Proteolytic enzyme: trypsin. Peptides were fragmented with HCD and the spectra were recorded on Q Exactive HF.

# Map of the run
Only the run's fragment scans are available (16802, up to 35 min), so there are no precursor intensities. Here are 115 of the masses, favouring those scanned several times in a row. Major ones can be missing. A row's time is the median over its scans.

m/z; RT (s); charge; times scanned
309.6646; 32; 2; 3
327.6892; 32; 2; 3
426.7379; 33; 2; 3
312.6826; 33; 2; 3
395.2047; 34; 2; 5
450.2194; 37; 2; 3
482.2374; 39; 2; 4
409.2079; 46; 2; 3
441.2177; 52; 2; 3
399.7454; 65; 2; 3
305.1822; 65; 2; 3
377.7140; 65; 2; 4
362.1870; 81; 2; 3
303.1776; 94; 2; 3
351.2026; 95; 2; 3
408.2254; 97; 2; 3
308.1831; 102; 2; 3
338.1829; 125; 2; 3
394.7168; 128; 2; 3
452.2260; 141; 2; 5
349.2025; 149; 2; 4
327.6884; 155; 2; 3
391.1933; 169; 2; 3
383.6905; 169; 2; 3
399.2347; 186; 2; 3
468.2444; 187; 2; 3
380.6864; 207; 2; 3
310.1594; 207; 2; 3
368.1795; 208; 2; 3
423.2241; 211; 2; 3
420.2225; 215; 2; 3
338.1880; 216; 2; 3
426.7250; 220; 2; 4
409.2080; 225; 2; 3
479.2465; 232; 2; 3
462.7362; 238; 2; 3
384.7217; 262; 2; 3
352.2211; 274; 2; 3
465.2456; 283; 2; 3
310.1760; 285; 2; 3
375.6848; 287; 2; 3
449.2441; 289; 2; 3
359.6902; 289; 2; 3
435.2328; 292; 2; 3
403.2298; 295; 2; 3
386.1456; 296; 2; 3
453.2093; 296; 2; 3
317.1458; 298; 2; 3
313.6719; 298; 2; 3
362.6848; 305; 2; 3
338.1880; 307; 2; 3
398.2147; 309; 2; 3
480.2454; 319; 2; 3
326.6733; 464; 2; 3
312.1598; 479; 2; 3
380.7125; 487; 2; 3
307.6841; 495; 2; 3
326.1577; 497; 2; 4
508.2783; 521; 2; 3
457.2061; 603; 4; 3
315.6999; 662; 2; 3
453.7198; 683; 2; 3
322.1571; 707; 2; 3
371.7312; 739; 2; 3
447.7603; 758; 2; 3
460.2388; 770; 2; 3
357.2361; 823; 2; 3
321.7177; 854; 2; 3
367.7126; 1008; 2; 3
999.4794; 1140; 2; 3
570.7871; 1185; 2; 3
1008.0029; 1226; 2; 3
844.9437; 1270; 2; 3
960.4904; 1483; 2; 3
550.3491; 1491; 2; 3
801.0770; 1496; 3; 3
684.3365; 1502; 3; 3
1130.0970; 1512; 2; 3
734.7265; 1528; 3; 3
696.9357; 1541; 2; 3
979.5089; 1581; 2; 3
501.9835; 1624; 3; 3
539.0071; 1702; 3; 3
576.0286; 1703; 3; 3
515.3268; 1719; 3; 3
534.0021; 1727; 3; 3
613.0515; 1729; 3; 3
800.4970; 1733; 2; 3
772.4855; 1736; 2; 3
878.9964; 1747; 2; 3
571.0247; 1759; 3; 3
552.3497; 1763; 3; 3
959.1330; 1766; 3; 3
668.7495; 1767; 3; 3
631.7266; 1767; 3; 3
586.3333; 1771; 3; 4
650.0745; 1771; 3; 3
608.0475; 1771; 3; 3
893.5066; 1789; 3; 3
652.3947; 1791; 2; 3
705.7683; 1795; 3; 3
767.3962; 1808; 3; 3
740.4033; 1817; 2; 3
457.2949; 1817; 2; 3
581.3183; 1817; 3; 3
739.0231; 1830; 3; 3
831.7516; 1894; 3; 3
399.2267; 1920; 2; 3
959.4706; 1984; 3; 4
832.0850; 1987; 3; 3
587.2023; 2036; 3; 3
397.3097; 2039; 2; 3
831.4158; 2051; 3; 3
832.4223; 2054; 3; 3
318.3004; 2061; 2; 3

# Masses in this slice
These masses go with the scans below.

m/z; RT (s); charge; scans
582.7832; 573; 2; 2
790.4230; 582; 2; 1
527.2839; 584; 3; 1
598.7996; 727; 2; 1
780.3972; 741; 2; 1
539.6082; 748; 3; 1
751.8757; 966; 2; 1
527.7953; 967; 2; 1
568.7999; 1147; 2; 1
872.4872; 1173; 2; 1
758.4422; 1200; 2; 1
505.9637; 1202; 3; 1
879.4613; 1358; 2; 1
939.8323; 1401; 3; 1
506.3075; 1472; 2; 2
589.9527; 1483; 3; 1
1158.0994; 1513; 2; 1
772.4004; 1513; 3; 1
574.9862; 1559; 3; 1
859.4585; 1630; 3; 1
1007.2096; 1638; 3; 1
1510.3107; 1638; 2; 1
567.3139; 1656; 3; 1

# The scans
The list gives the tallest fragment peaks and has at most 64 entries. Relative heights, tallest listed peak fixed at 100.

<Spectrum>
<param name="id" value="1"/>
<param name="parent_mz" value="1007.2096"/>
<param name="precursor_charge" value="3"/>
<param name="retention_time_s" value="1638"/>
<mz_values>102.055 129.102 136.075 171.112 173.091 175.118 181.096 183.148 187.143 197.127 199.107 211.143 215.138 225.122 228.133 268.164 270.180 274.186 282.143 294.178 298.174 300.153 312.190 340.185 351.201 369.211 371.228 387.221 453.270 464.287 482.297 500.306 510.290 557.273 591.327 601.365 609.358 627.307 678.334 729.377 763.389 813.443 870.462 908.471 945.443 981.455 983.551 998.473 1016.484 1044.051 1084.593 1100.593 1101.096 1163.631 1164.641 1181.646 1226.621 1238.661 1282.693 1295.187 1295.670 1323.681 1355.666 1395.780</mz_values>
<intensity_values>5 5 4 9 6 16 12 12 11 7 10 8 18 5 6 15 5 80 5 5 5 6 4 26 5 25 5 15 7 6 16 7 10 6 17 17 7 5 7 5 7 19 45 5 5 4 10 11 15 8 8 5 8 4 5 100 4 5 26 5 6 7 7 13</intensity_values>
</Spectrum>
Matched peaks: {"y11+": 1181.646, "y2+": 274.186, "y8+": 870.462, "y12+": 1282.693, "int(PIE)": 340.185, "b4-H2O+": 369.211, "y7+": 813.443, "int(TL)": 215.138, "y5+": 601.365, "y11++": 591.327, "y1+": 175.118, "b5-H2O+": 482.297, "b10+": 1016.484, "b4+": 387.221, "b3-H2O+": 268.164, "y13+": 1395.780, "int(PI-CO)": 183.148, "int(TP-H2O)": 181.096, "int(TL-CO)": 187.143, "b10-H2O+": 998.473, "int(TP)": 199.107, "int(PIELG)": 510.290, "y9+": 983.551, "int(LG)": 171.112, "int(PI)": 211.143, "y10+": 1084.593, "int(PIELGV)": 609.358, "b13+": 1355.666, "b5+": 500.306, "int(TL-H2O)": 197.127, "int(PIEL)": 453.270, "b2+": 173.091, "int(ELG)": 300.153, "int(IN)": 228.133, "int(LTP-H2O)": 294.178, "int(GVLT)": 371.228, "int(LGV)": 270.180, "int(ELG-H2O)": 282.143, "y11-H2O+ isotope": 1164.641, "immonium E": 102.055, "b7+": 729.377, "b9+": 945.443, "y11-H2O+": 1163.631, "b12+": 1226.621, "int(LTP)": 312.190}
Plausible peptides:
#1 ATLTINDSEAPIELGVLTPTLGPDVLDVR, 99%

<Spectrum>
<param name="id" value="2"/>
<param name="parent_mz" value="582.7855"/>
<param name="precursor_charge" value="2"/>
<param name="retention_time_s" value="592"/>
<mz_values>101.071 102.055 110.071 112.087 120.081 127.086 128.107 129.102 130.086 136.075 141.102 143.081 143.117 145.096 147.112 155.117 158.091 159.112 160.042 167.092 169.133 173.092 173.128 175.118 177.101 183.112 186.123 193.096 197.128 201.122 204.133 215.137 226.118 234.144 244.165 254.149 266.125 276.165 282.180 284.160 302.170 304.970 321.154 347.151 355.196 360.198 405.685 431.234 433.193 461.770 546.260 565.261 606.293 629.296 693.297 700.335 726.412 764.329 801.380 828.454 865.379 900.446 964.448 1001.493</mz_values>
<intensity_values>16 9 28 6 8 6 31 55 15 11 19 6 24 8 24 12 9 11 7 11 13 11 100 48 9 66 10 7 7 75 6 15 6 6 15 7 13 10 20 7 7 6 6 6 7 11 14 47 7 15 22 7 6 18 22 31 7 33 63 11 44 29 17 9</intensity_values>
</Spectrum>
Matched peaks: {"a2+": 173.128, "b2+": 201.122, "b2-H2O+": 183.112, "y8-CH4SO+": 801.380, "y1+": 175.118, "y4+": 431.234, "y8+": 865.379, "y7+": 764.329, "y7-CH4SO+": 700.335, "y9-CH4SO+": 900.446, "y5+": 546.260, "y6+": 693.297, "b3-H2O+": 282.180, "y6-CH4SO+": 629.296, "y9+": 964.448, "immonium Q": 101.071, "int(TA)": 173.092, "y3+": 360.198, "y1-NH3+": 158.091, "y10-CH4SO+": 1001.493, "int(TA-CO)": 145.096, "int(TVT)": 302.170, "y8++": 433.193, "int(TVT-H2O)": 284.160, "y6++": 347.151, "immonium R-NH3": 112.087}
Plausible peptides:
#1 VTVTAM[+15.9949]DAGQR, 99%

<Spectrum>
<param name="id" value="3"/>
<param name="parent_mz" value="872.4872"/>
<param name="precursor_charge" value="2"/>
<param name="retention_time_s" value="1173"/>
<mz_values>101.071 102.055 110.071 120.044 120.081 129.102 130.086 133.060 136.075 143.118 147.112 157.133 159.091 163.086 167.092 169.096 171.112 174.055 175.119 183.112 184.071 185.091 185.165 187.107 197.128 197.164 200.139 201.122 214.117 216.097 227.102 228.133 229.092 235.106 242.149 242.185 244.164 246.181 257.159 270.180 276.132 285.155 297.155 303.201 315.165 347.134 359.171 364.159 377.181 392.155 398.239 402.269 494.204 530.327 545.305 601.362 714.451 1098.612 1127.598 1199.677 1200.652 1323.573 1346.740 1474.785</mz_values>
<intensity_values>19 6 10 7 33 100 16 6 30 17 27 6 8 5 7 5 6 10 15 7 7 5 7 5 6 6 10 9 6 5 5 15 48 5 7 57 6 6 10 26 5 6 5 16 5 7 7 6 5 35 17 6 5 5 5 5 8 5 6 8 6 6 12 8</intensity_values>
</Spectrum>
Matched peaks: {"a1+": 129.102, "a2+": 242.185, "immonium F": 120.081, "y1+": 147.112, "b2+": 270.180, "immonium Q": 101.071, "b3+": 398.239, "y3+": 303.201, "y1-NH3+": 130.086, "int(QV)": 228.133, "y12+": 1346.740, "int(QV-CO)": 200.139, "y11+": 1199.677, "y13+": 1474.785, "y7+": 714.451, "int(LQ)": 242.149, "int(QFT-H2O)": 359.171, "y4+": 402.269, "int(QVG)": 285.155, "y2+": 246.181, "int(QF)": 276.132, "y10+": 1098.612, "b4+": 545.305, "y6+": 601.362, "int(QFT)": 377.181, "y5+": 530.327}
Plausible peptides:
#1 [+57.0215]-VLQFTQQQLAQVGVK, 70%

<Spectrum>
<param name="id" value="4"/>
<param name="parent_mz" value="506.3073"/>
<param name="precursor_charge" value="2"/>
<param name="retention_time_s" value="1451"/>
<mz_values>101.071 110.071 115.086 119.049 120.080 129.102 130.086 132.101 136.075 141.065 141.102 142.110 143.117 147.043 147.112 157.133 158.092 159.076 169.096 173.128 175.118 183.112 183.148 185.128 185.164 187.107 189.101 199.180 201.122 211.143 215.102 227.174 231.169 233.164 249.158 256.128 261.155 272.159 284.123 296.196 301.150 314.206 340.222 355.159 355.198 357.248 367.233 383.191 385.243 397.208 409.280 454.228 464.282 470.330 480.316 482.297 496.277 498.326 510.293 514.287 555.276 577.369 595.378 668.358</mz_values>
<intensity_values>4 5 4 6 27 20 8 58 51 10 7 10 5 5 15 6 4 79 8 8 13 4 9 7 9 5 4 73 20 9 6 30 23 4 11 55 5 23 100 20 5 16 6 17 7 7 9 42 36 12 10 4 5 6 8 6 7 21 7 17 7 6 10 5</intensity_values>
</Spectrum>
Matched peaks: {"a2+": 199.180, "y1+": 132.101, "int(PE[+57.0215]V)": 383.191, "int(ISLA)": 385.243, "b2+": 227.174, "y2+": 231.169, "int(SLA)": 272.159, "b5+": 498.326, "b3-H2O+": 296.196, "y4+": 514.287, "int(APE[+57.0215])": 355.159, "b3+": 314.206, "b6+": 595.378, "b4-H2O+": 409.280, "b5-H2O+": 480.316, "y4-H2O+": 496.277, "b6-H2O+": 577.369, "a5+": 470.330, "int(APE[+57.0215]V)": 454.228}
Plausible peptides:
#1 IISLAPE[+57.0215]VL, 90%

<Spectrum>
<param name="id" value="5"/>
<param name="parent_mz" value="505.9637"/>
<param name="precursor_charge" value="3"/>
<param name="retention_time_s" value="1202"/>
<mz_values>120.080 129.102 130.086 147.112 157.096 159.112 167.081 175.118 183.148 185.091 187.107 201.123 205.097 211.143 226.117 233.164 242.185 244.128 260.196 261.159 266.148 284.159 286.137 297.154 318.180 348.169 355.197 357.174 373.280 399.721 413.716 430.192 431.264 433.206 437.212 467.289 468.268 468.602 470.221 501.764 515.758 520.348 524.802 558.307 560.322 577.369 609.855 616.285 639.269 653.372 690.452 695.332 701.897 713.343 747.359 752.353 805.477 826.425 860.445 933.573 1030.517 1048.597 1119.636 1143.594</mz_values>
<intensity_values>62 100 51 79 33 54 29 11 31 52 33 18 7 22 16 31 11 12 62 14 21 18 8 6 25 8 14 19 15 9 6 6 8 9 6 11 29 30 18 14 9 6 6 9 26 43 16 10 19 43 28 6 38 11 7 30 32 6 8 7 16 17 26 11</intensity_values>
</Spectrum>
Matched peaks: {"y1-H2O+": 129.102, "y1+": 147.112, "immonium F": 120.080, "y2+": 260.196, "int(SV-CO)": 159.112, "int(PS)": 185.091, "y1-NH3+": 130.086, "y5+": 577.369, "y12++": 653.372, "y13++": 701.897, "int(PS-CO)": 157.096, "int(SV)": 187.107, "y7+": 805.477, "a2+": 183.148, "int(FI-CO)": 233.164, "y13+++ isotope": 468.602, "y13+++": 468.268, "int(PS-H2O)": 167.081, "y6+": 690.452, "y10++": 560.322, "y10+": 1119.636, "int(IGF)": 318.180, "b2+": 211.143, "int(PSV-H2O)": 266.148, "int(PSVAD)": 470.221, "int(PSV)": 284.159, "y9+": 1048.597, "y11++": 609.855, "y3+": 373.280, "int(FI)": 261.159, "int(PSVA)": 355.197, "int(DK)": 244.128, "b11+": 1143.594, "y8++": 467.289, "y2-H2O+": 242.185, "int(DIGF)": 433.206, "int(VAD)": 286.137, "int(IGFI)": 431.264, "int(GF)": 205.097, "y8+": 933.573, "int(ADKD)": 430.192, "y9++": 524.802, "y4+": 520.348, "b8+": 826.425, "b8++": 413.716}
Plausible peptides:
#1 LPSVADKDIGFILK, 99%

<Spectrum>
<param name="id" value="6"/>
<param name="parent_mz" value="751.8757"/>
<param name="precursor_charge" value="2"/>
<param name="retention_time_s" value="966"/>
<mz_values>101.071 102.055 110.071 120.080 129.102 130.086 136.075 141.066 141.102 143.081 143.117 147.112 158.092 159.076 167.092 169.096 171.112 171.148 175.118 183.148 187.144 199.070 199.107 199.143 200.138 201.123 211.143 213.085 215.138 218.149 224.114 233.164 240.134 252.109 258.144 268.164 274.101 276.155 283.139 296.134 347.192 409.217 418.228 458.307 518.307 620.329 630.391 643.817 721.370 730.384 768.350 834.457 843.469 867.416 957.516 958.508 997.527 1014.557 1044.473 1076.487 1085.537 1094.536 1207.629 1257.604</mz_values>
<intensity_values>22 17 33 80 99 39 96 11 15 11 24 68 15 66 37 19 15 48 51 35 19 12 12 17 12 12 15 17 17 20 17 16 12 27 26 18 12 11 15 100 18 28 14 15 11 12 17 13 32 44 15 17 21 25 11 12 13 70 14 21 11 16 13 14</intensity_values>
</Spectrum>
Matched peaks: {"b2+": 296.134, "y1-H2O+": 129.102, "immonium F": 120.080, "y1+": 147.112, "b1+": 159.076, "y1-NH3+": 130.086, "immonium H": 110.071, "b3+": 409.217, "y2-H2O+": 258.144, "b7+": 867.416, "y3+": 347.192, "immonium E": 102.055, "y10+": 1094.536, "b6+": 768.350, "y4+": 418.228, "y2+": 276.155}
Plausible peptides:
#1 [+57.0215]-THLTEEVFAAAEK, 50%
#2 TH[+57.0215]LTEEVFAAAEK, 30%
The fragments leave the site open.

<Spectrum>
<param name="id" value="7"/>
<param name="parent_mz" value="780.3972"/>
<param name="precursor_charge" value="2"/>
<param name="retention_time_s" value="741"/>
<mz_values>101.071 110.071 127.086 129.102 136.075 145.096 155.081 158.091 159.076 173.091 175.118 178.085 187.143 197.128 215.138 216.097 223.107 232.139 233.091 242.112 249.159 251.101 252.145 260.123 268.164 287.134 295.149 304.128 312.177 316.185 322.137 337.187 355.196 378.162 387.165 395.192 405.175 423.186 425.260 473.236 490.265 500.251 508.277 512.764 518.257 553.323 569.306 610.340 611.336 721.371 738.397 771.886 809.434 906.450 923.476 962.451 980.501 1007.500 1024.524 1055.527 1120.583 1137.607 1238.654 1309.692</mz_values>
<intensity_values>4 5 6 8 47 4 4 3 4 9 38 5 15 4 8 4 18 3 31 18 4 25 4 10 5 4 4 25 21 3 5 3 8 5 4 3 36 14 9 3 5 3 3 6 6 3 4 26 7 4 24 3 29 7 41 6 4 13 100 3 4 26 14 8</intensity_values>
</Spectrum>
Matched peaks: {"y9+": 1024.524, "immonium Y": 136.075, "y8+": 923.476, "y1+": 175.118, "b4-H2O+": 405.175, "b2-H2O+": 233.091, "y7+": 809.434, "y10+": 1137.607, "y5+": 610.340, "b3-H2O+": 304.128, "b2+": 251.101, "y6+": 738.397, "y2+": 312.177, "int(SAT-H2O)": 242.112, "a2+": 223.107, "int(TI-CO)": 187.143, "b4+": 423.186, "y11+": 1238.654, "y9-NH3+": 1007.500, "int(SAT)": 260.123, "int(AT)": 173.091, "y3+": 425.260, "int(TI)": 215.138, "y12+": 1309.692, "y8-NH3+": 906.450, "y9++": 512.764, "b5-H2O+": 518.257, "immonium H": 110.071, "b3+": 322.137, "int(TI-H2O)": 197.128, "int(AT-CO)": 145.096, "int(TN)": 216.097, "y6-NH3+": 721.371, "y2-NH3+": 295.149, "int(SA)": 159.076, "immonium Q": 101.071, "y10++": 569.306, "int(AT-H2O)": 155.081, "int(TNA)": 287.134, "y10-NH3+": 1120.583, "y4+": 553.323, "precursor-NH3++": 771.886, "a4+": 395.192, "y1-NH3+": 158.091, "int(TIT)": 316.185}
Plausible peptides:
#1 YSATITNAQGQIHR, 99%

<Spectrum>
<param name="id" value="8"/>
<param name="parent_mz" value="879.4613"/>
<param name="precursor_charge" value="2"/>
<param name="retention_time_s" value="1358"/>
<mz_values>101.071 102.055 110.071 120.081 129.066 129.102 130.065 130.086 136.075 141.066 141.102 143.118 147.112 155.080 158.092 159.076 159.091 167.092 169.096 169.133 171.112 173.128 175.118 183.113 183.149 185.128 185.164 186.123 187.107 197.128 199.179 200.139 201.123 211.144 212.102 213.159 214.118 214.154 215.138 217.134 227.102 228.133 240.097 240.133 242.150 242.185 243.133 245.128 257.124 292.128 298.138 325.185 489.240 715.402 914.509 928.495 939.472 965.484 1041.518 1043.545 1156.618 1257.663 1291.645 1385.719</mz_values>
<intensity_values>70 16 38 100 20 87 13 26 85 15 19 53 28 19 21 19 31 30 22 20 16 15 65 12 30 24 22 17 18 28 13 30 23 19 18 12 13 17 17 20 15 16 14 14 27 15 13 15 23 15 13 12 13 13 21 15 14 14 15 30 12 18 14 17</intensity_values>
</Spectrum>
Matched peaks: {"immonium Q": 101.071, "y1+": 175.118, "y9+": 1043.545, "y8+": 914.509, "y1-NH3+": 158.092, "a2+": 217.134, "y11+": 1257.663, "y12+": 1385.719, "immonium E": 102.055, "b2+": 245.128, "y4+": 489.240, "y6+": 715.402, "b10+": 1156.618}
Plausible peptides:
#1 MLQQTIEQALLEQGR, 99%

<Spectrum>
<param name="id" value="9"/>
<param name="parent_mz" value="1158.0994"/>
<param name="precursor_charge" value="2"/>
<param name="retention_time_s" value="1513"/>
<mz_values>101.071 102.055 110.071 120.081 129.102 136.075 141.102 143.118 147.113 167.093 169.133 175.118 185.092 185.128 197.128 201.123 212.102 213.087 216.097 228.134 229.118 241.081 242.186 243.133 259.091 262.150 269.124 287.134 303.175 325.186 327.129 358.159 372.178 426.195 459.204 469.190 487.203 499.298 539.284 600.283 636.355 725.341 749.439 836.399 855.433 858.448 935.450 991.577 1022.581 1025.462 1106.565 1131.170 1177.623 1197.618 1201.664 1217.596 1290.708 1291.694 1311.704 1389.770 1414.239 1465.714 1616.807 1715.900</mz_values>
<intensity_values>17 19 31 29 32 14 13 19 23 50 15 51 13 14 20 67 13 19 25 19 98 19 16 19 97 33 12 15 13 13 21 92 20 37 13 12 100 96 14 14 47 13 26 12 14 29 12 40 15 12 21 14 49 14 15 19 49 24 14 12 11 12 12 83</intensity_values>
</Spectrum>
Matched peaks: {"b4+": 487.203, "b2+": 229.118, "int(EE)": 259.091, "y4+": 499.298, "b3+": 358.159, "y15+": 1715.900, "a2+": 201.123, "y1+": 175.118, "y10+": 1177.623, "y11+": 1290.708, "y5+": 636.355, "y8+": 991.577, "int(PDNV)": 426.195, "immonium H": 110.071, "y15++": 858.448, "y6+": 749.439, "int(PDN)": 327.129, "int(PV)": 197.128, "int(LEE)": 372.178, "int(LE)": 243.133, "int(VQ)": 228.134, "int(EE-H2O)": 241.081, "int(PD)": 213.087, "immonium E": 102.055, "immonium Q": 101.071, "int(PV-CO)": 169.133, "b5+": 600.283, "int(IA)": 185.128, "int(PDNVI)": 539.284, "int(PD-CO)": 185.092, "a4+": 459.204, "int(PVQ)": 325.186, "y2+": 303.175, "b9+": 1025.462, "b4-H2O+": 469.190, "y12+": 1389.770}
Plausible peptides:
#1 DLEEIPDNVIADLEIHPVQR, 99%

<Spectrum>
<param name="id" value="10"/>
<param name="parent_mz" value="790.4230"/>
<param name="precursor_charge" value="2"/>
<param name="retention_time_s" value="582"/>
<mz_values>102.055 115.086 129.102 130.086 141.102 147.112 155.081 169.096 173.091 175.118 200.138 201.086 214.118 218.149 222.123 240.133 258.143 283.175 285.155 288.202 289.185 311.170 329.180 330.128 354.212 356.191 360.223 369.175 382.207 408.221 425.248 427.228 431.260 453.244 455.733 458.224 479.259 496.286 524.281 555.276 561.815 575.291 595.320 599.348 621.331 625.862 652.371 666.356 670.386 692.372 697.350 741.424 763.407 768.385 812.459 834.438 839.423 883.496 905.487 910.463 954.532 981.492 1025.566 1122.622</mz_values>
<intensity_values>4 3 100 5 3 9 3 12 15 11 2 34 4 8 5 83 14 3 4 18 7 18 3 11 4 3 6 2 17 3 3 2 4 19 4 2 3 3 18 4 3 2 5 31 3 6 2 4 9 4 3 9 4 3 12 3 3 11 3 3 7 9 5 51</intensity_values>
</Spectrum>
Matched peaks: {"y1-H2O+": 129.102, "int(PAA)": 240.133, "y14+": 1122.622, "b2+": 201.086, "y7+": 599.348, "int(PAAAAA)": 453.244, "int(PAAA)": 311.170, "int(PAAAA)": 382.207, "a2+": 173.091, "int(EK)": 258.143, "int(PA)": 169.096, "y10+": 812.459, "y11+": 883.496, "b3+": 330.128, "y1+": 147.112, "y8+": 670.386, "y9+": 741.424, "b11+": 981.492, "y2+": 218.149, "y12+": 954.532, "y3+": 289.185, "y15++": 625.862, "y4+": 360.223, "y13+": 1025.566, "y1-NH3+": 130.086, "immonium E": 102.055, "y5+": 431.260, "int(AAA)": 214.118, "b10++": 455.733, "b5+": 555.276, "int(AAAA)": 285.155, "y14++": 561.815, "int(PA-CO)": 141.102, "b7+": 697.350, "b9+": 839.423, "b8+": 768.385, "b10+": 910.463, "y2-H2O+": 200.138, "b4+": 458.224, "b13++": 575.291}
Plausible peptides:
#1 AEEKPAAAAAAPAAAAAK, 99%

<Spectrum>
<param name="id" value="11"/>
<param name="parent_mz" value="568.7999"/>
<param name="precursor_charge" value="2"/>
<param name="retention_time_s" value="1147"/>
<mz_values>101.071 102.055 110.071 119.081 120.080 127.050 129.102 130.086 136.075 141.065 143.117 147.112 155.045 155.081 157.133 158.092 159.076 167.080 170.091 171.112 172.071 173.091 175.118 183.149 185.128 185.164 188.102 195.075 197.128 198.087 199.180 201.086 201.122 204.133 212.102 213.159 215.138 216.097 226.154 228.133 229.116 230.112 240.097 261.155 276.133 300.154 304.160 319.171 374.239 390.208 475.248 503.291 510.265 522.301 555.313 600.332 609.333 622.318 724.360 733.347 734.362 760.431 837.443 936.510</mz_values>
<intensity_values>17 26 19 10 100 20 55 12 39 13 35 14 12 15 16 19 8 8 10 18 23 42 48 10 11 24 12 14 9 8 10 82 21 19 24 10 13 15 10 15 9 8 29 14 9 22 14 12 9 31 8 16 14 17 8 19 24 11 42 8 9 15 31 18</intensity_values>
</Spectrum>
Matched peaks: {"immonium F": 120.080, "b2+": 201.086, "y1+": 175.118, "a2+": 173.091, "y6+": 724.360, "y7+": 837.443, "immonium E": 102.055, "y5+": 609.333, "b3+": 300.154, "y1-NH3+": 158.092, "y8+": 936.510, "y4+": 510.265}
Plausible peptides:
#1 AEVIDVFTSR, 99%

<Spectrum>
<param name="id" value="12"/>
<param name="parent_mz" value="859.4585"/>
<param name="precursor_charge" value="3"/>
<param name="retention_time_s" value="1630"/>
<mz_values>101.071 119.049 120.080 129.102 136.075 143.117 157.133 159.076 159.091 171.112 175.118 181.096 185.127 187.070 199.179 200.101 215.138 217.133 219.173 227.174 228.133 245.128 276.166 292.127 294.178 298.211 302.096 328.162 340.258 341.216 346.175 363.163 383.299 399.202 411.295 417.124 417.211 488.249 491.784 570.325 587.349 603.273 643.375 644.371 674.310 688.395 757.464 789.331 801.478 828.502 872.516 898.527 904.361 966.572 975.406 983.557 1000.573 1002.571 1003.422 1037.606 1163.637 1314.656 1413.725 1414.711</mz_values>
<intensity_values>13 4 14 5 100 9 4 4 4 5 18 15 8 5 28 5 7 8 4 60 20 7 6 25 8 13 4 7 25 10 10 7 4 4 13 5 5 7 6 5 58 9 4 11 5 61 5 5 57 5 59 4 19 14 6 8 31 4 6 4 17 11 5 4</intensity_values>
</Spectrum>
Matched peaks: {"immonium Y": 136.075, "y6+": 688.395, "b2+": 227.174, "y8+": 872.516, "y5+": 587.349, "y7+": 801.478, "y9+": 1000.573, "a2+": 199.179, "b3+": 340.258, "int(YQ)": 292.127, "y1+": 175.118, "y10+": 1163.637, "immonium F": 120.080, "immonium Q": 101.071, "int(LIA)": 298.211, "b4+": 411.295, "b13+": 1314.656, "int(PFT)": 346.175, "int(PFTAAD)": 603.273, "y5++": 294.178, "int(IA)": 185.127, "y9-NH3+": 983.557, "int(PF-CO)": 217.133, "int(YQA)": 363.163, "int(PFT-H2O)": 328.162, "int(IT)": 215.138, "int(PF)": 245.128, "int(PFTAA)": 488.249, "y2+": 276.166, "y9-H2O++": 491.784, "int(DADD)": 417.124, "int(AD)": 187.070, "y5-NH3+": 570.325, "int(APFT)": 417.211, "int(QA)": 200.101, "b14+": 1413.725, "int(DAD)": 302.096, "a4+": 383.299, "int(IA-CO)": 157.133, "b9+": 898.527, "int(AD-CO)": 159.076}
Plausible peptides:
#1 LLIAPFTAADADDVYQAITPTLTR, 99%

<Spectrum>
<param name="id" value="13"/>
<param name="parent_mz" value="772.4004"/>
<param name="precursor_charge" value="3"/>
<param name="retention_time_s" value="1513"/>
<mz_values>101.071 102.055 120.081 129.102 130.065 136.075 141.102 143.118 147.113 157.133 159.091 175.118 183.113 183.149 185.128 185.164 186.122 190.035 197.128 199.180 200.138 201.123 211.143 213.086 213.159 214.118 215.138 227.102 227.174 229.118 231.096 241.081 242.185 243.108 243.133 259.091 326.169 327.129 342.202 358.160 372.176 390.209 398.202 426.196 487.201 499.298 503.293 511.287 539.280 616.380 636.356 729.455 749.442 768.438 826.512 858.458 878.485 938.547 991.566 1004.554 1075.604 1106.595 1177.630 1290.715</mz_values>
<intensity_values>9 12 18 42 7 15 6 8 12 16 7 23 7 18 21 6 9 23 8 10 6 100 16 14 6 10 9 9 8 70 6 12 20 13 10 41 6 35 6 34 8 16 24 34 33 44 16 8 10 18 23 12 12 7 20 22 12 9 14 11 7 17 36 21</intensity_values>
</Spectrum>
The same neutral mass as scan 9, at another charge and at about the same time. Shared peaks include scan 9's y1+, y4+, y5+, y6+, y8+, y10+, y11+ and y15++.
Matched peaks: {"a2+": 201.123, "b2+": 229.118, "y4+": 499.298, "int(EE)": 259.091, "y10+": 1177.630, "int(PDN)": 327.129, "int(PDNV)": 426.196, "b3+": 358.160, "b4+": 487.201, "y1+": 175.118, "y5+": 636.356, "y15++": 858.458, "int(IA)": 185.128, "y11+": 1290.715, "int(IP-CO)": 183.149, "y9+": 1106.595, "int(IP)": 211.143, "int(IA-CO)": 157.133, "y8+": 991.566, "int(PD)": 213.086, "y6+": 749.442, "immonium E": 102.055, "int(EE-H2O)": 241.081, "y7+": 878.485, "int(PDNVI)": 539.280, "int(LE)": 243.133, "int(NV)": 214.118, "int(LE-CO)": 215.138, "int(NV-CO)": 186.122, "immonium Q": 101.071, "int(LEE)": 372.176, "int(PV)": 197.128, "int(EE-CO)": 231.096, "int(VI-CO)": 185.164, "int(VI)": 213.159, "int(IPD)": 326.169}
Plausible peptides:
#1 DLEEIPDNVIADLEIHPVQR, 99%

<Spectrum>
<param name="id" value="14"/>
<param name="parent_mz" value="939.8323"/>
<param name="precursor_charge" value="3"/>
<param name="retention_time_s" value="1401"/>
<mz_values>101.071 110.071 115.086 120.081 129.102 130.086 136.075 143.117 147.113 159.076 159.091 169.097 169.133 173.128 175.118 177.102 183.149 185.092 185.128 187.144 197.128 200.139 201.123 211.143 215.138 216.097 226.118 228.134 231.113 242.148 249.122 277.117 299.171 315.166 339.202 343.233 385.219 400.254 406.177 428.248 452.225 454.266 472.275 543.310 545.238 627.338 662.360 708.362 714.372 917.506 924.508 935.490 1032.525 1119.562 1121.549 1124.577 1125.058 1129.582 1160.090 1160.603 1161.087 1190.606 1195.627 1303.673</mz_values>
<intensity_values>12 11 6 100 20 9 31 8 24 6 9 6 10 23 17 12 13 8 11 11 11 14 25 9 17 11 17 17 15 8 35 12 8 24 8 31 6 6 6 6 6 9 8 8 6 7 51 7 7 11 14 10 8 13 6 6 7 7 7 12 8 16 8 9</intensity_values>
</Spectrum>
Matched peaks: {"immonium F": 120.081, "immonium Y": 136.075, "y3+": 343.233, "b2+": 201.123, "b3+": 315.166, "y1+": 147.113, "a2+": 173.128, "y1-H2O+": 129.102, "int(LN)": 228.134, "y12+": 1190.606, "int(LN-CO)": 200.139, "y11+": 1119.562, "int(PL-CO)": 183.149, "int(LA)": 185.128, "int(PV)": 197.128, "y9+": 917.506, "int(PV-CO)": 169.133, "y4-H2O+": 454.266, "int(PL)": 211.143, "y13+": 1303.673, "y1-NH3+": 130.086, "y23++": 1195.627, "y5+": 543.310, "y10+": 1032.525, "int(NLA)": 299.171, "y4+": 472.275, "y22++": 1160.090, "b22-NH3++": 1129.582, "b13++": 708.362, "b11-H2O+": 1121.549, "y21++": 1124.577, "b4+": 428.248, "int(AS)": 159.076, "a4+": 400.254}
Plausible peptides:
#1 SLNLAASDNRPLYVIASDGGFLAEPVK, 99%

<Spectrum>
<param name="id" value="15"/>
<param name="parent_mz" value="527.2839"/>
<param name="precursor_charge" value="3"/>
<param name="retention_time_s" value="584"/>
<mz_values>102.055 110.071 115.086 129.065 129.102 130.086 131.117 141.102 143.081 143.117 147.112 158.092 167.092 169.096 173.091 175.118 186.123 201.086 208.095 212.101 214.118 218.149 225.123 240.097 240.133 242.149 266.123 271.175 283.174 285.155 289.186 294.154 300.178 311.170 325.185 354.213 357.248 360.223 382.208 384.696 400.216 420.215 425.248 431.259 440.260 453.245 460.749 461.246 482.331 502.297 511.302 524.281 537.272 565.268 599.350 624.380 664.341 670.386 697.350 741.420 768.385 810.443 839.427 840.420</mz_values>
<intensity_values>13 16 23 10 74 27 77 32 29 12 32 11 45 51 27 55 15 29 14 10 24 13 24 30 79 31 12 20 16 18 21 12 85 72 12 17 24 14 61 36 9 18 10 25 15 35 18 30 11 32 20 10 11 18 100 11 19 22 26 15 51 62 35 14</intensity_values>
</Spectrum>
Same neutral mass as scan 10, in a different charge state and at about the same time. Recurring here: scan 10's y1+, y2+, y3+, y4+, y5+, y7+, y8+ and y9+.
Matched peaks: {"y7+": 599.350, "y7++": 300.178, "int(PAA)": 240.133, "y1-H2O+": 129.102, "int(PAAA)": 311.170, "int(PAAAA)": 382.208, "b8+": 768.385, "b8++": 384.696, "b9+": 839.427, "int(PAAAAA)": 453.245, "y6+": 502.297, "y1+": 147.112, "b2+": 201.086, "a2+": 173.091, "y1-NH3+": 130.086, "b7+": 697.350, "y5+": 431.259, "int(AAA)": 214.118, "y8+": 670.386, "y3+": 289.186, "y3-H2O+": 271.175, "b9++": 420.215, "int(AAAA)": 285.155, "y9+": 741.420, "y4+": 360.223, "immonium E": 102.055, "y2+": 218.149}
Plausible peptides:
#1 AEEKPAAAAAAPAAAAAK, 99%

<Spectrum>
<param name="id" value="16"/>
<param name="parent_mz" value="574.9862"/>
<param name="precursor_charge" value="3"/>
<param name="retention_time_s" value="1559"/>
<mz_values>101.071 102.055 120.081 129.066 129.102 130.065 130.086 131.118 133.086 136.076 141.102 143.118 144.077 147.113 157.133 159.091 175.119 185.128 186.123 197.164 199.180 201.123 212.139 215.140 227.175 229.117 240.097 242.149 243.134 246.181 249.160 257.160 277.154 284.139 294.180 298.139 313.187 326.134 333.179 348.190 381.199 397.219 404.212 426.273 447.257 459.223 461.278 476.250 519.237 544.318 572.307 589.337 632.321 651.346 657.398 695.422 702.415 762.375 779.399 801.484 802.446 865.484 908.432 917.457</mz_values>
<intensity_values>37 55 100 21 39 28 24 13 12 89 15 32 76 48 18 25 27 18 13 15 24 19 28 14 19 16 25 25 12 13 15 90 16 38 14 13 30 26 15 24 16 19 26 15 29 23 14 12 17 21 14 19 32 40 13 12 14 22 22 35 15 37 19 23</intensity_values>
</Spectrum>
Matched peaks: {"immonium F": 120.081, "immonium Y": 136.076, "immonium E": 102.055, "y1+": 147.113, "y6+": 651.346, "y1-H2O+": 129.102, "immonium Q": 101.071, "b3+": 313.187, "y4+": 447.257, "b2+": 242.149, "y1-NH3+": 130.086, "int(ALY)": 348.190, "y7+": 779.399, "y7-NH3+": 762.375, "b5+": 589.337, "y8+": 908.432, "y7-H2O++": 381.199, "b4+": 426.273, "b6+": 702.415, "b5-NH3+": 572.307, "int(ALYL)": 461.278, "y2+": 246.181, "int(QALY)": 476.250}
Plausible peptides:
#1 LQALYLLEQGFSNVK, 99%

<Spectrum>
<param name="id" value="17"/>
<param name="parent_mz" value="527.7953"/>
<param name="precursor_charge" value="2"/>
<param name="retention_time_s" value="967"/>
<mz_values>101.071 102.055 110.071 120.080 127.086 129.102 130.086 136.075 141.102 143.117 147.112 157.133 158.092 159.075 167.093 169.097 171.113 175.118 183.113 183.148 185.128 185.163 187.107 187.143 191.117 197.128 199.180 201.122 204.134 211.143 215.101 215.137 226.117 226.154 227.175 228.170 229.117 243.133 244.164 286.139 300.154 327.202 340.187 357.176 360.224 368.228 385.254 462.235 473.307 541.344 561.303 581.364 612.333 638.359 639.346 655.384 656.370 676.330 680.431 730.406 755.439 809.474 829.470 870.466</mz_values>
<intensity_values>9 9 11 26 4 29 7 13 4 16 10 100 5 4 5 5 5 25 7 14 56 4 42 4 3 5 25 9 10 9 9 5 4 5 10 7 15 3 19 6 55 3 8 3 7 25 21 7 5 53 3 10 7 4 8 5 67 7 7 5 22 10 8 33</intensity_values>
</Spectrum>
Matched peaks: {"a2+": 157.133, "y6+": 656.370, "b2+": 185.128, "b3+": 300.154, "y5+": 541.344, "int(DV-CO)": 187.107, "y8+": 870.466, "y1+": 175.118, "y3-NH3+": 368.228, "y7+": 755.439, "y3+": 385.254, "int(ID)": 229.117, "int(PL-CO)": 183.148, "int(PL)": 211.143, "int(DV)": 215.101, "int(ID-CO)": 201.122, "y6-NH3+": 639.346, "int(VP)": 197.128, "y1-NH3+": 158.092, "y6-H2O+": 638.359}
Plausible peptides:
#1 AIDVDGVPLR, 99%

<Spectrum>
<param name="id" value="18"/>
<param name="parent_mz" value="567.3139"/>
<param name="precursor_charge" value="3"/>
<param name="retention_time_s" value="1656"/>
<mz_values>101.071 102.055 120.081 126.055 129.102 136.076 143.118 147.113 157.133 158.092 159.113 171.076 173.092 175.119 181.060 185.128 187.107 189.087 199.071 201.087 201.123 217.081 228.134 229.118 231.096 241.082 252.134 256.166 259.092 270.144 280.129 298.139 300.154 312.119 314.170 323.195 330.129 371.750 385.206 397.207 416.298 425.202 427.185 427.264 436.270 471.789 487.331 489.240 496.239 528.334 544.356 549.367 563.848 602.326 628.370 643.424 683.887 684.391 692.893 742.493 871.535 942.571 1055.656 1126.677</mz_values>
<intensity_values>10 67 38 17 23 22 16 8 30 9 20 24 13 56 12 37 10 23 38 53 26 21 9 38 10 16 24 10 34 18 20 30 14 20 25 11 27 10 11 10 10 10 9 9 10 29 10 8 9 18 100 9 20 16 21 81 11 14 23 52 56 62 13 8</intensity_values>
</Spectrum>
Matched peaks: {"y5+": 544.356, "y6+": 643.424, "a1+": 102.055, "y9+": 942.571, "y1+": 175.119, "y8+": 871.535, "int(EA)": 201.087, "y7+": 742.493, "b2-H2O+": 199.071, "int(VE)": 229.118, "int(AL)": 185.128, "int(EE)": 259.092, "int(AL-CO)": 157.133, "b3-H2O+": 298.139, "y9++": 471.789, "int(EEA)": 330.129, "int(VE-CO)": 201.123, "int(EAL)": 314.170, "y13++": 692.893, "a2+": 189.087, "b2+": 217.081, "y12++": 628.370, "y11++": 563.848, "int(EEA-H2O)": 312.119, "int(SV-CO)": 159.113, "y10++": 528.334, "int(EE-H2O)": 241.082, "y13-H2O++ isotope": 684.391, "int(AEV)": 300.154, "int(EA-CO)": 173.092, "y10+": 1055.656, "y13-H2O++": 683.887, "int(EALA)": 385.206, "y7++": 371.750, "int(ALA)": 256.166, "int(SV)": 187.107, "y3+": 416.298, "y8++": 436.270, "y4+": 487.331, "int(EE-CO)": 231.096, "b4-H2O+": 427.185, "y1-NH3+": 158.092, "int(VGA)": 228.134, "y8-H2O++": 427.264}
Plausible peptides:
#1 ESVEEALAEVVGALKR, 99%

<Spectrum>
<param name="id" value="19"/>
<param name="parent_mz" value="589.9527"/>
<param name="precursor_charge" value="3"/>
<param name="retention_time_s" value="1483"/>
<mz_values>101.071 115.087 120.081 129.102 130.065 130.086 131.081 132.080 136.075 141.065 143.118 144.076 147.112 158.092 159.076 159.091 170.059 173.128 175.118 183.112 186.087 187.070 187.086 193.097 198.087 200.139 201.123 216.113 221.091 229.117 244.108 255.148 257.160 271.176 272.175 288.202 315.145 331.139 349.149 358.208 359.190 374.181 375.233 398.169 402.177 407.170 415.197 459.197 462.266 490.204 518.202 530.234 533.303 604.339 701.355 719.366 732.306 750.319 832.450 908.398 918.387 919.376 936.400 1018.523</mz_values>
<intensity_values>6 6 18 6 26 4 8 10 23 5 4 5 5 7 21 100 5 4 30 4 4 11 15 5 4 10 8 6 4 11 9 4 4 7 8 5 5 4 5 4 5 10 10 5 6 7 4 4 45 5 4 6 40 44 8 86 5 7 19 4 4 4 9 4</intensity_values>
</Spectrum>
Matched peaks: {"immonium W": 159.091, "y7+": 719.366, "y4+": 462.266, "y6+": 604.339, "y5+": 533.303, "y1+": 175.118, "immonium Y": 136.075, "b2+": 159.076, "y8+": 832.450, "int(ID)": 229.117, "int(DA)": 187.070, "a4+": 374.181, "y3+": 375.233, "int(GW)": 244.108, "b8+": 936.400, "int(SL)": 201.123, "y7-H2O+": 701.355, "a2+": 131.081, "b7+": 750.319, "y1-NH3+": 158.092, "int(GYW)": 407.170, "y2-NH3+": 271.176, "immonium Q": 101.071, "int(GW-CO)": 216.113, "b5+": 530.234, "b4+": 402.177, "int(WQ)": 315.145, "int(GY-CO)": 193.097, "b7-H2O+": 732.306, "y2+": 288.202, "b2-H2O+": 141.065, "int(ASSL)": 359.190, "int(QGY)": 349.149, "y9+": 1018.523, "b8-NH3+": 919.376, "b8-H2O+": 918.387, "int(WID)": 415.197, "int(SGW)": 331.139, "y3-NH3+": 358.208, "b3-H2O+": 198.087, "int(SL-H2O)": 183.112, "int(SL-CO)": 173.128, "int(QG)": 186.087, "int(SGWQ)": 459.197, "int(GY)": 221.091, "a8+": 908.398}
Plausible peptides:
#1 ASGWQGYWIDAASSLR, 99%

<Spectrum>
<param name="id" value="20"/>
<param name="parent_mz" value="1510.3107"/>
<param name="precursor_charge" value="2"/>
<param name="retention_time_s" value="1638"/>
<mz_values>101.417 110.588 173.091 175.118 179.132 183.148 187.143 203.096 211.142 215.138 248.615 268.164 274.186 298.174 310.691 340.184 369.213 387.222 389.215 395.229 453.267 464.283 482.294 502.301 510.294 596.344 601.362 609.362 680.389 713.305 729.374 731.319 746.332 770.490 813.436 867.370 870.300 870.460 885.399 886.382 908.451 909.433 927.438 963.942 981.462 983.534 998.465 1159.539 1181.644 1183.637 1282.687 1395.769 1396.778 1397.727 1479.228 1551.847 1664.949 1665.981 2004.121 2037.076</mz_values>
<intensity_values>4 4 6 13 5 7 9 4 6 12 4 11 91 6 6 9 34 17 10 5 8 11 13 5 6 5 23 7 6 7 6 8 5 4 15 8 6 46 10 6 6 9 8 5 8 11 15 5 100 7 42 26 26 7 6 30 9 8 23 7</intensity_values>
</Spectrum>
The same neutral mass as scan 1, at another charge and at about the same time. Shared peaks include scan 1's y2+, y5+, y7+, y8+, y9+, y11+, y12+ and y13+.
Matched peaks: {"y11+": 1181.644, "y2+": 274.186, "y8+": 870.460, "y12+": 1282.687, "b4-H2O+": 369.213, "y15+": 1551.847, "y13+ isotope": 1396.778, "y13+": 1395.769, "y19+": 2004.121, "y5+": 601.362, "b4+": 387.222, "b10-H2O+": 998.465, "y7+": 813.436, "y1+": 175.118, "b5-H2O+": 482.294, "int(TL)": 215.138, "y9+": 983.534, "b3-H2O+": 268.164, "y3+": 389.215, "y16+": 1664.949, "int(PIE)": 340.184, "int(TL-CO)": 187.143, "int(PIEL)": 453.267, "b9-H2O+": 927.438, "b20+": 2037.076, "int(PI-CO)": 183.148, "int(PI)": 211.142, "b2+": 173.091, "b7+": 729.374, "b6-H2O+": 596.344, "y4+": 502.301}
Plausible peptides:
#1 ATLTINDSEAPIELGVLTPTLGPDVLDVR, 99%

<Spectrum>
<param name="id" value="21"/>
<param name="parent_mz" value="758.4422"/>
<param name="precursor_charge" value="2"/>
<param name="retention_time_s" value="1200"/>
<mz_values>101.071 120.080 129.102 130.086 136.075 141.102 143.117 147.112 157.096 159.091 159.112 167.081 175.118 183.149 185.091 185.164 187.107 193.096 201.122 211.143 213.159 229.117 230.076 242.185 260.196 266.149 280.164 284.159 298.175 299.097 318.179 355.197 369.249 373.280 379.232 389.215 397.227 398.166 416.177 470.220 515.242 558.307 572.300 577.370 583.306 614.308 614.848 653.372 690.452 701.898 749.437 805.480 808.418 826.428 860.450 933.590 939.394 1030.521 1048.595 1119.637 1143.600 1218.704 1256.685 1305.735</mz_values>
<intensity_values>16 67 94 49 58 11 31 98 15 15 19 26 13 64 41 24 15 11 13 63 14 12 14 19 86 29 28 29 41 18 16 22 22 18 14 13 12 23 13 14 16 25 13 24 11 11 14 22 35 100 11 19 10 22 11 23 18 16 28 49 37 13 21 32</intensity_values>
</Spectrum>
Same neutral mass as scan 5, in a different charge state and at about the same time. Shared peaks include scan 5's y3+, y5+, y6+, y7+, y9+, y10+, y12++ and y13++.
Matched peaks: {"y13++": 701.898, "y1+": 147.112, "y1-H2O+": 129.102, "y2+": 260.196, "immonium F": 120.080, "a2+": 183.149, "b2+": 211.143, "y1-NH3+": 130.086, "y10+": 1119.637, "b3+": 298.175, "int(PS)": 185.091, "b11+": 1143.600, "y6+": 690.452, "y12+": 1305.735, "int(PSV-H2O)": 266.149, "int(PSV)": 284.159, "b3-H2O+": 280.164, "y9+": 1048.595, "int(PS-H2O)": 167.081, "y5+": 577.370, "b8+": 826.428, "y12++": 653.372, "int(PSVA)": 355.197, "b12+": 1256.685, "y7+": 805.480, "int(SV-CO)": 159.112, "y2-H2O+": 242.185, "y3+": 373.280, "int(IGF)": 318.179, "int(SV)": 187.107, "int(PS-CO)": 157.096, "int(PSVAD)": 470.220, "b4-H2O+": 379.232, "b11++": 572.300, "int(DI-CO)": 201.122, "y11+": 1218.704, "int(DI)": 229.117, "precursor-H2O++": 749.437, "b6+": 583.306, "b8-H2O+": 808.418}
Plausible peptides:
#1 LPSVADKDIGFILK, 99%

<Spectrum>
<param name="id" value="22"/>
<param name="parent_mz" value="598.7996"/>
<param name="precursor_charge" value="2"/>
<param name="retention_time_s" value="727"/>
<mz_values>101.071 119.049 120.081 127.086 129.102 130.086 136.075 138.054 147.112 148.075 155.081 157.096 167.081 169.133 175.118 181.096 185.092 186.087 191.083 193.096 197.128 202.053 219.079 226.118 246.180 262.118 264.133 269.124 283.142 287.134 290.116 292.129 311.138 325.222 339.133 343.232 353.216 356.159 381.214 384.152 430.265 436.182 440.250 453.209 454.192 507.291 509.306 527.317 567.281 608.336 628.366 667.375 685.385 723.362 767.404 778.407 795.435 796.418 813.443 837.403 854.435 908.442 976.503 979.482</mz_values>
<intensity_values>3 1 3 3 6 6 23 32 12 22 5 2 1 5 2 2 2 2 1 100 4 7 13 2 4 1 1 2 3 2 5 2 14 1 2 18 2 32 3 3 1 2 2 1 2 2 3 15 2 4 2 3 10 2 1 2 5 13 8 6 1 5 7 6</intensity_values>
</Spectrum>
Matched peaks: {"a1+": 193.096, "a2+": 356.159, "immonium Y": 136.075, "y3+": 343.232, "y5+": 527.317, "y8-NH3+": 796.418, "y1+": 147.112, "y7+": 685.385, "y8+": 813.443, "y9+": 976.503, "y1-H2O+": 129.102, "y1-NH3+": 130.086, "int(PV-CO)": 169.133, "y8-H2O+": 795.435, "y2+": 246.180, "int(PV)": 197.128, "b2+": 384.152, "y7-H2O+": 667.375, "immonium Q": 101.071, "y5-H2O+": 509.306, "int(PSPV)": 381.214, "int(PS)": 185.092, "int(QGT-H2O)": 269.124, "int(PS-CO)": 157.096, "int(QGT)": 287.134, "y6+": 628.366, "int(QG)": 186.087, "int(YQ)": 292.129, "int(YQ-CO)": 264.133, "int(PS-H2O)": 167.081, "y4+": 430.265, "y3-H2O+": 325.222}
Plausible peptides:
#1 [+57.0215]-YYQGTPSPVK, 85%

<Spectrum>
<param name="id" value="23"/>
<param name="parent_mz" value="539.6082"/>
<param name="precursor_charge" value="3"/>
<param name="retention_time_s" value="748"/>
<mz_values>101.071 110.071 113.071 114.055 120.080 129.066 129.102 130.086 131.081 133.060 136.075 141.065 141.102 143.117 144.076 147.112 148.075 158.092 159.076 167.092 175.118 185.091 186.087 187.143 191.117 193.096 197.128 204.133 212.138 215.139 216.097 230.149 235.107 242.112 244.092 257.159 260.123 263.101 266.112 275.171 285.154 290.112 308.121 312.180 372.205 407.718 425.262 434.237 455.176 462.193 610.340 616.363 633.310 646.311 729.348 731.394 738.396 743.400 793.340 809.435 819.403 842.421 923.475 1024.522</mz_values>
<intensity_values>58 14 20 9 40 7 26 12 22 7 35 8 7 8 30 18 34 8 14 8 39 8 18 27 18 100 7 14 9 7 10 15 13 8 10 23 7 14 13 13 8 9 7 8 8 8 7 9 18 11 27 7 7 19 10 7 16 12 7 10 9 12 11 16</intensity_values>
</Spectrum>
Compared with scan 7, this peptide measures about 57.02 Da heavier. The peaks in common include scan 7's y1+, y2+, y3+, y5+, y6+, y7+, y8+ and y9+. Shifted by that mass: scan 7's b2+ to 308.121.
Matched peaks: {"a1+": 193.096, "immonium Q": 101.071, "y1+": 175.118, "immonium Y": 136.075, "y5+": 610.340, "y6+": 738.396, "y9+": 1024.522, "immonium H": 110.071, "b4-H2O+": 462.193, "y8+": 923.475, "y7+": 809.435, "b2-H2O+": 290.112, "y1-NH3+": 158.092, "y2+": 312.180, "int(SAT-H2O)": 242.112, "y3+": 425.262, "int(SAT)": 260.123, "b2+": 308.121}
Plausible peptides:
#1 [+57.0215]-YSATITNAQGQIHR, 70%

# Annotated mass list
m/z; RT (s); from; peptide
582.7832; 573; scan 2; VTVTAM[+15.9949]DAGQR
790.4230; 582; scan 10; AEEKPAAAAAAPAAAAAK
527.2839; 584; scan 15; AEEKPAAAAAAPAAAAAK
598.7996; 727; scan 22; [+57.0215]-YYQGTPSPVK
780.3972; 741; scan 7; YSATITNAQGQIHR
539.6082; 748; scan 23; [+57.0215]-YSATITNAQGQIHR (uncertain)
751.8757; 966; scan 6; [+57.0215]-THLTEEVFAAAEK (uncertain)
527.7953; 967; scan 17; AIDVDGVPLR
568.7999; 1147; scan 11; AEVIDVFTSR
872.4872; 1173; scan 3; [+57.0215]-VLQFTQQQLAQVGVK (uncertain)
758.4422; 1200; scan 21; LPSVADKDIGFILK
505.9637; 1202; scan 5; LPSVADKDIGFILK
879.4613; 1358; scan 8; MLQQTIEQALLEQGR
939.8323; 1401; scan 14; SLNLAASDNRPLYVIASDGGFLAEPVK
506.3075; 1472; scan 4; IISLAPE[+57.0215]VL
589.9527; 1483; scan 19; ASGWQGYWIDAASSLR
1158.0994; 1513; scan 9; DLEEIPDNVIADLEIHPVQR
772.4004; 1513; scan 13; DLEEIPDNVIADLEIHPVQR
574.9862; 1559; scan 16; LQALYLLEQGFSNVK
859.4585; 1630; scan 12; LLIAPFTAADADDVYQAITPTLTR
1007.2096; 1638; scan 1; ATLTINDSEAPIELGVLTPTLGPDVLDVR
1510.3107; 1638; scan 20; ATLTINDSEAPIELGVLTPTLGPDVLDVR
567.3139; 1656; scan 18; ESVEEALAEVVGALKR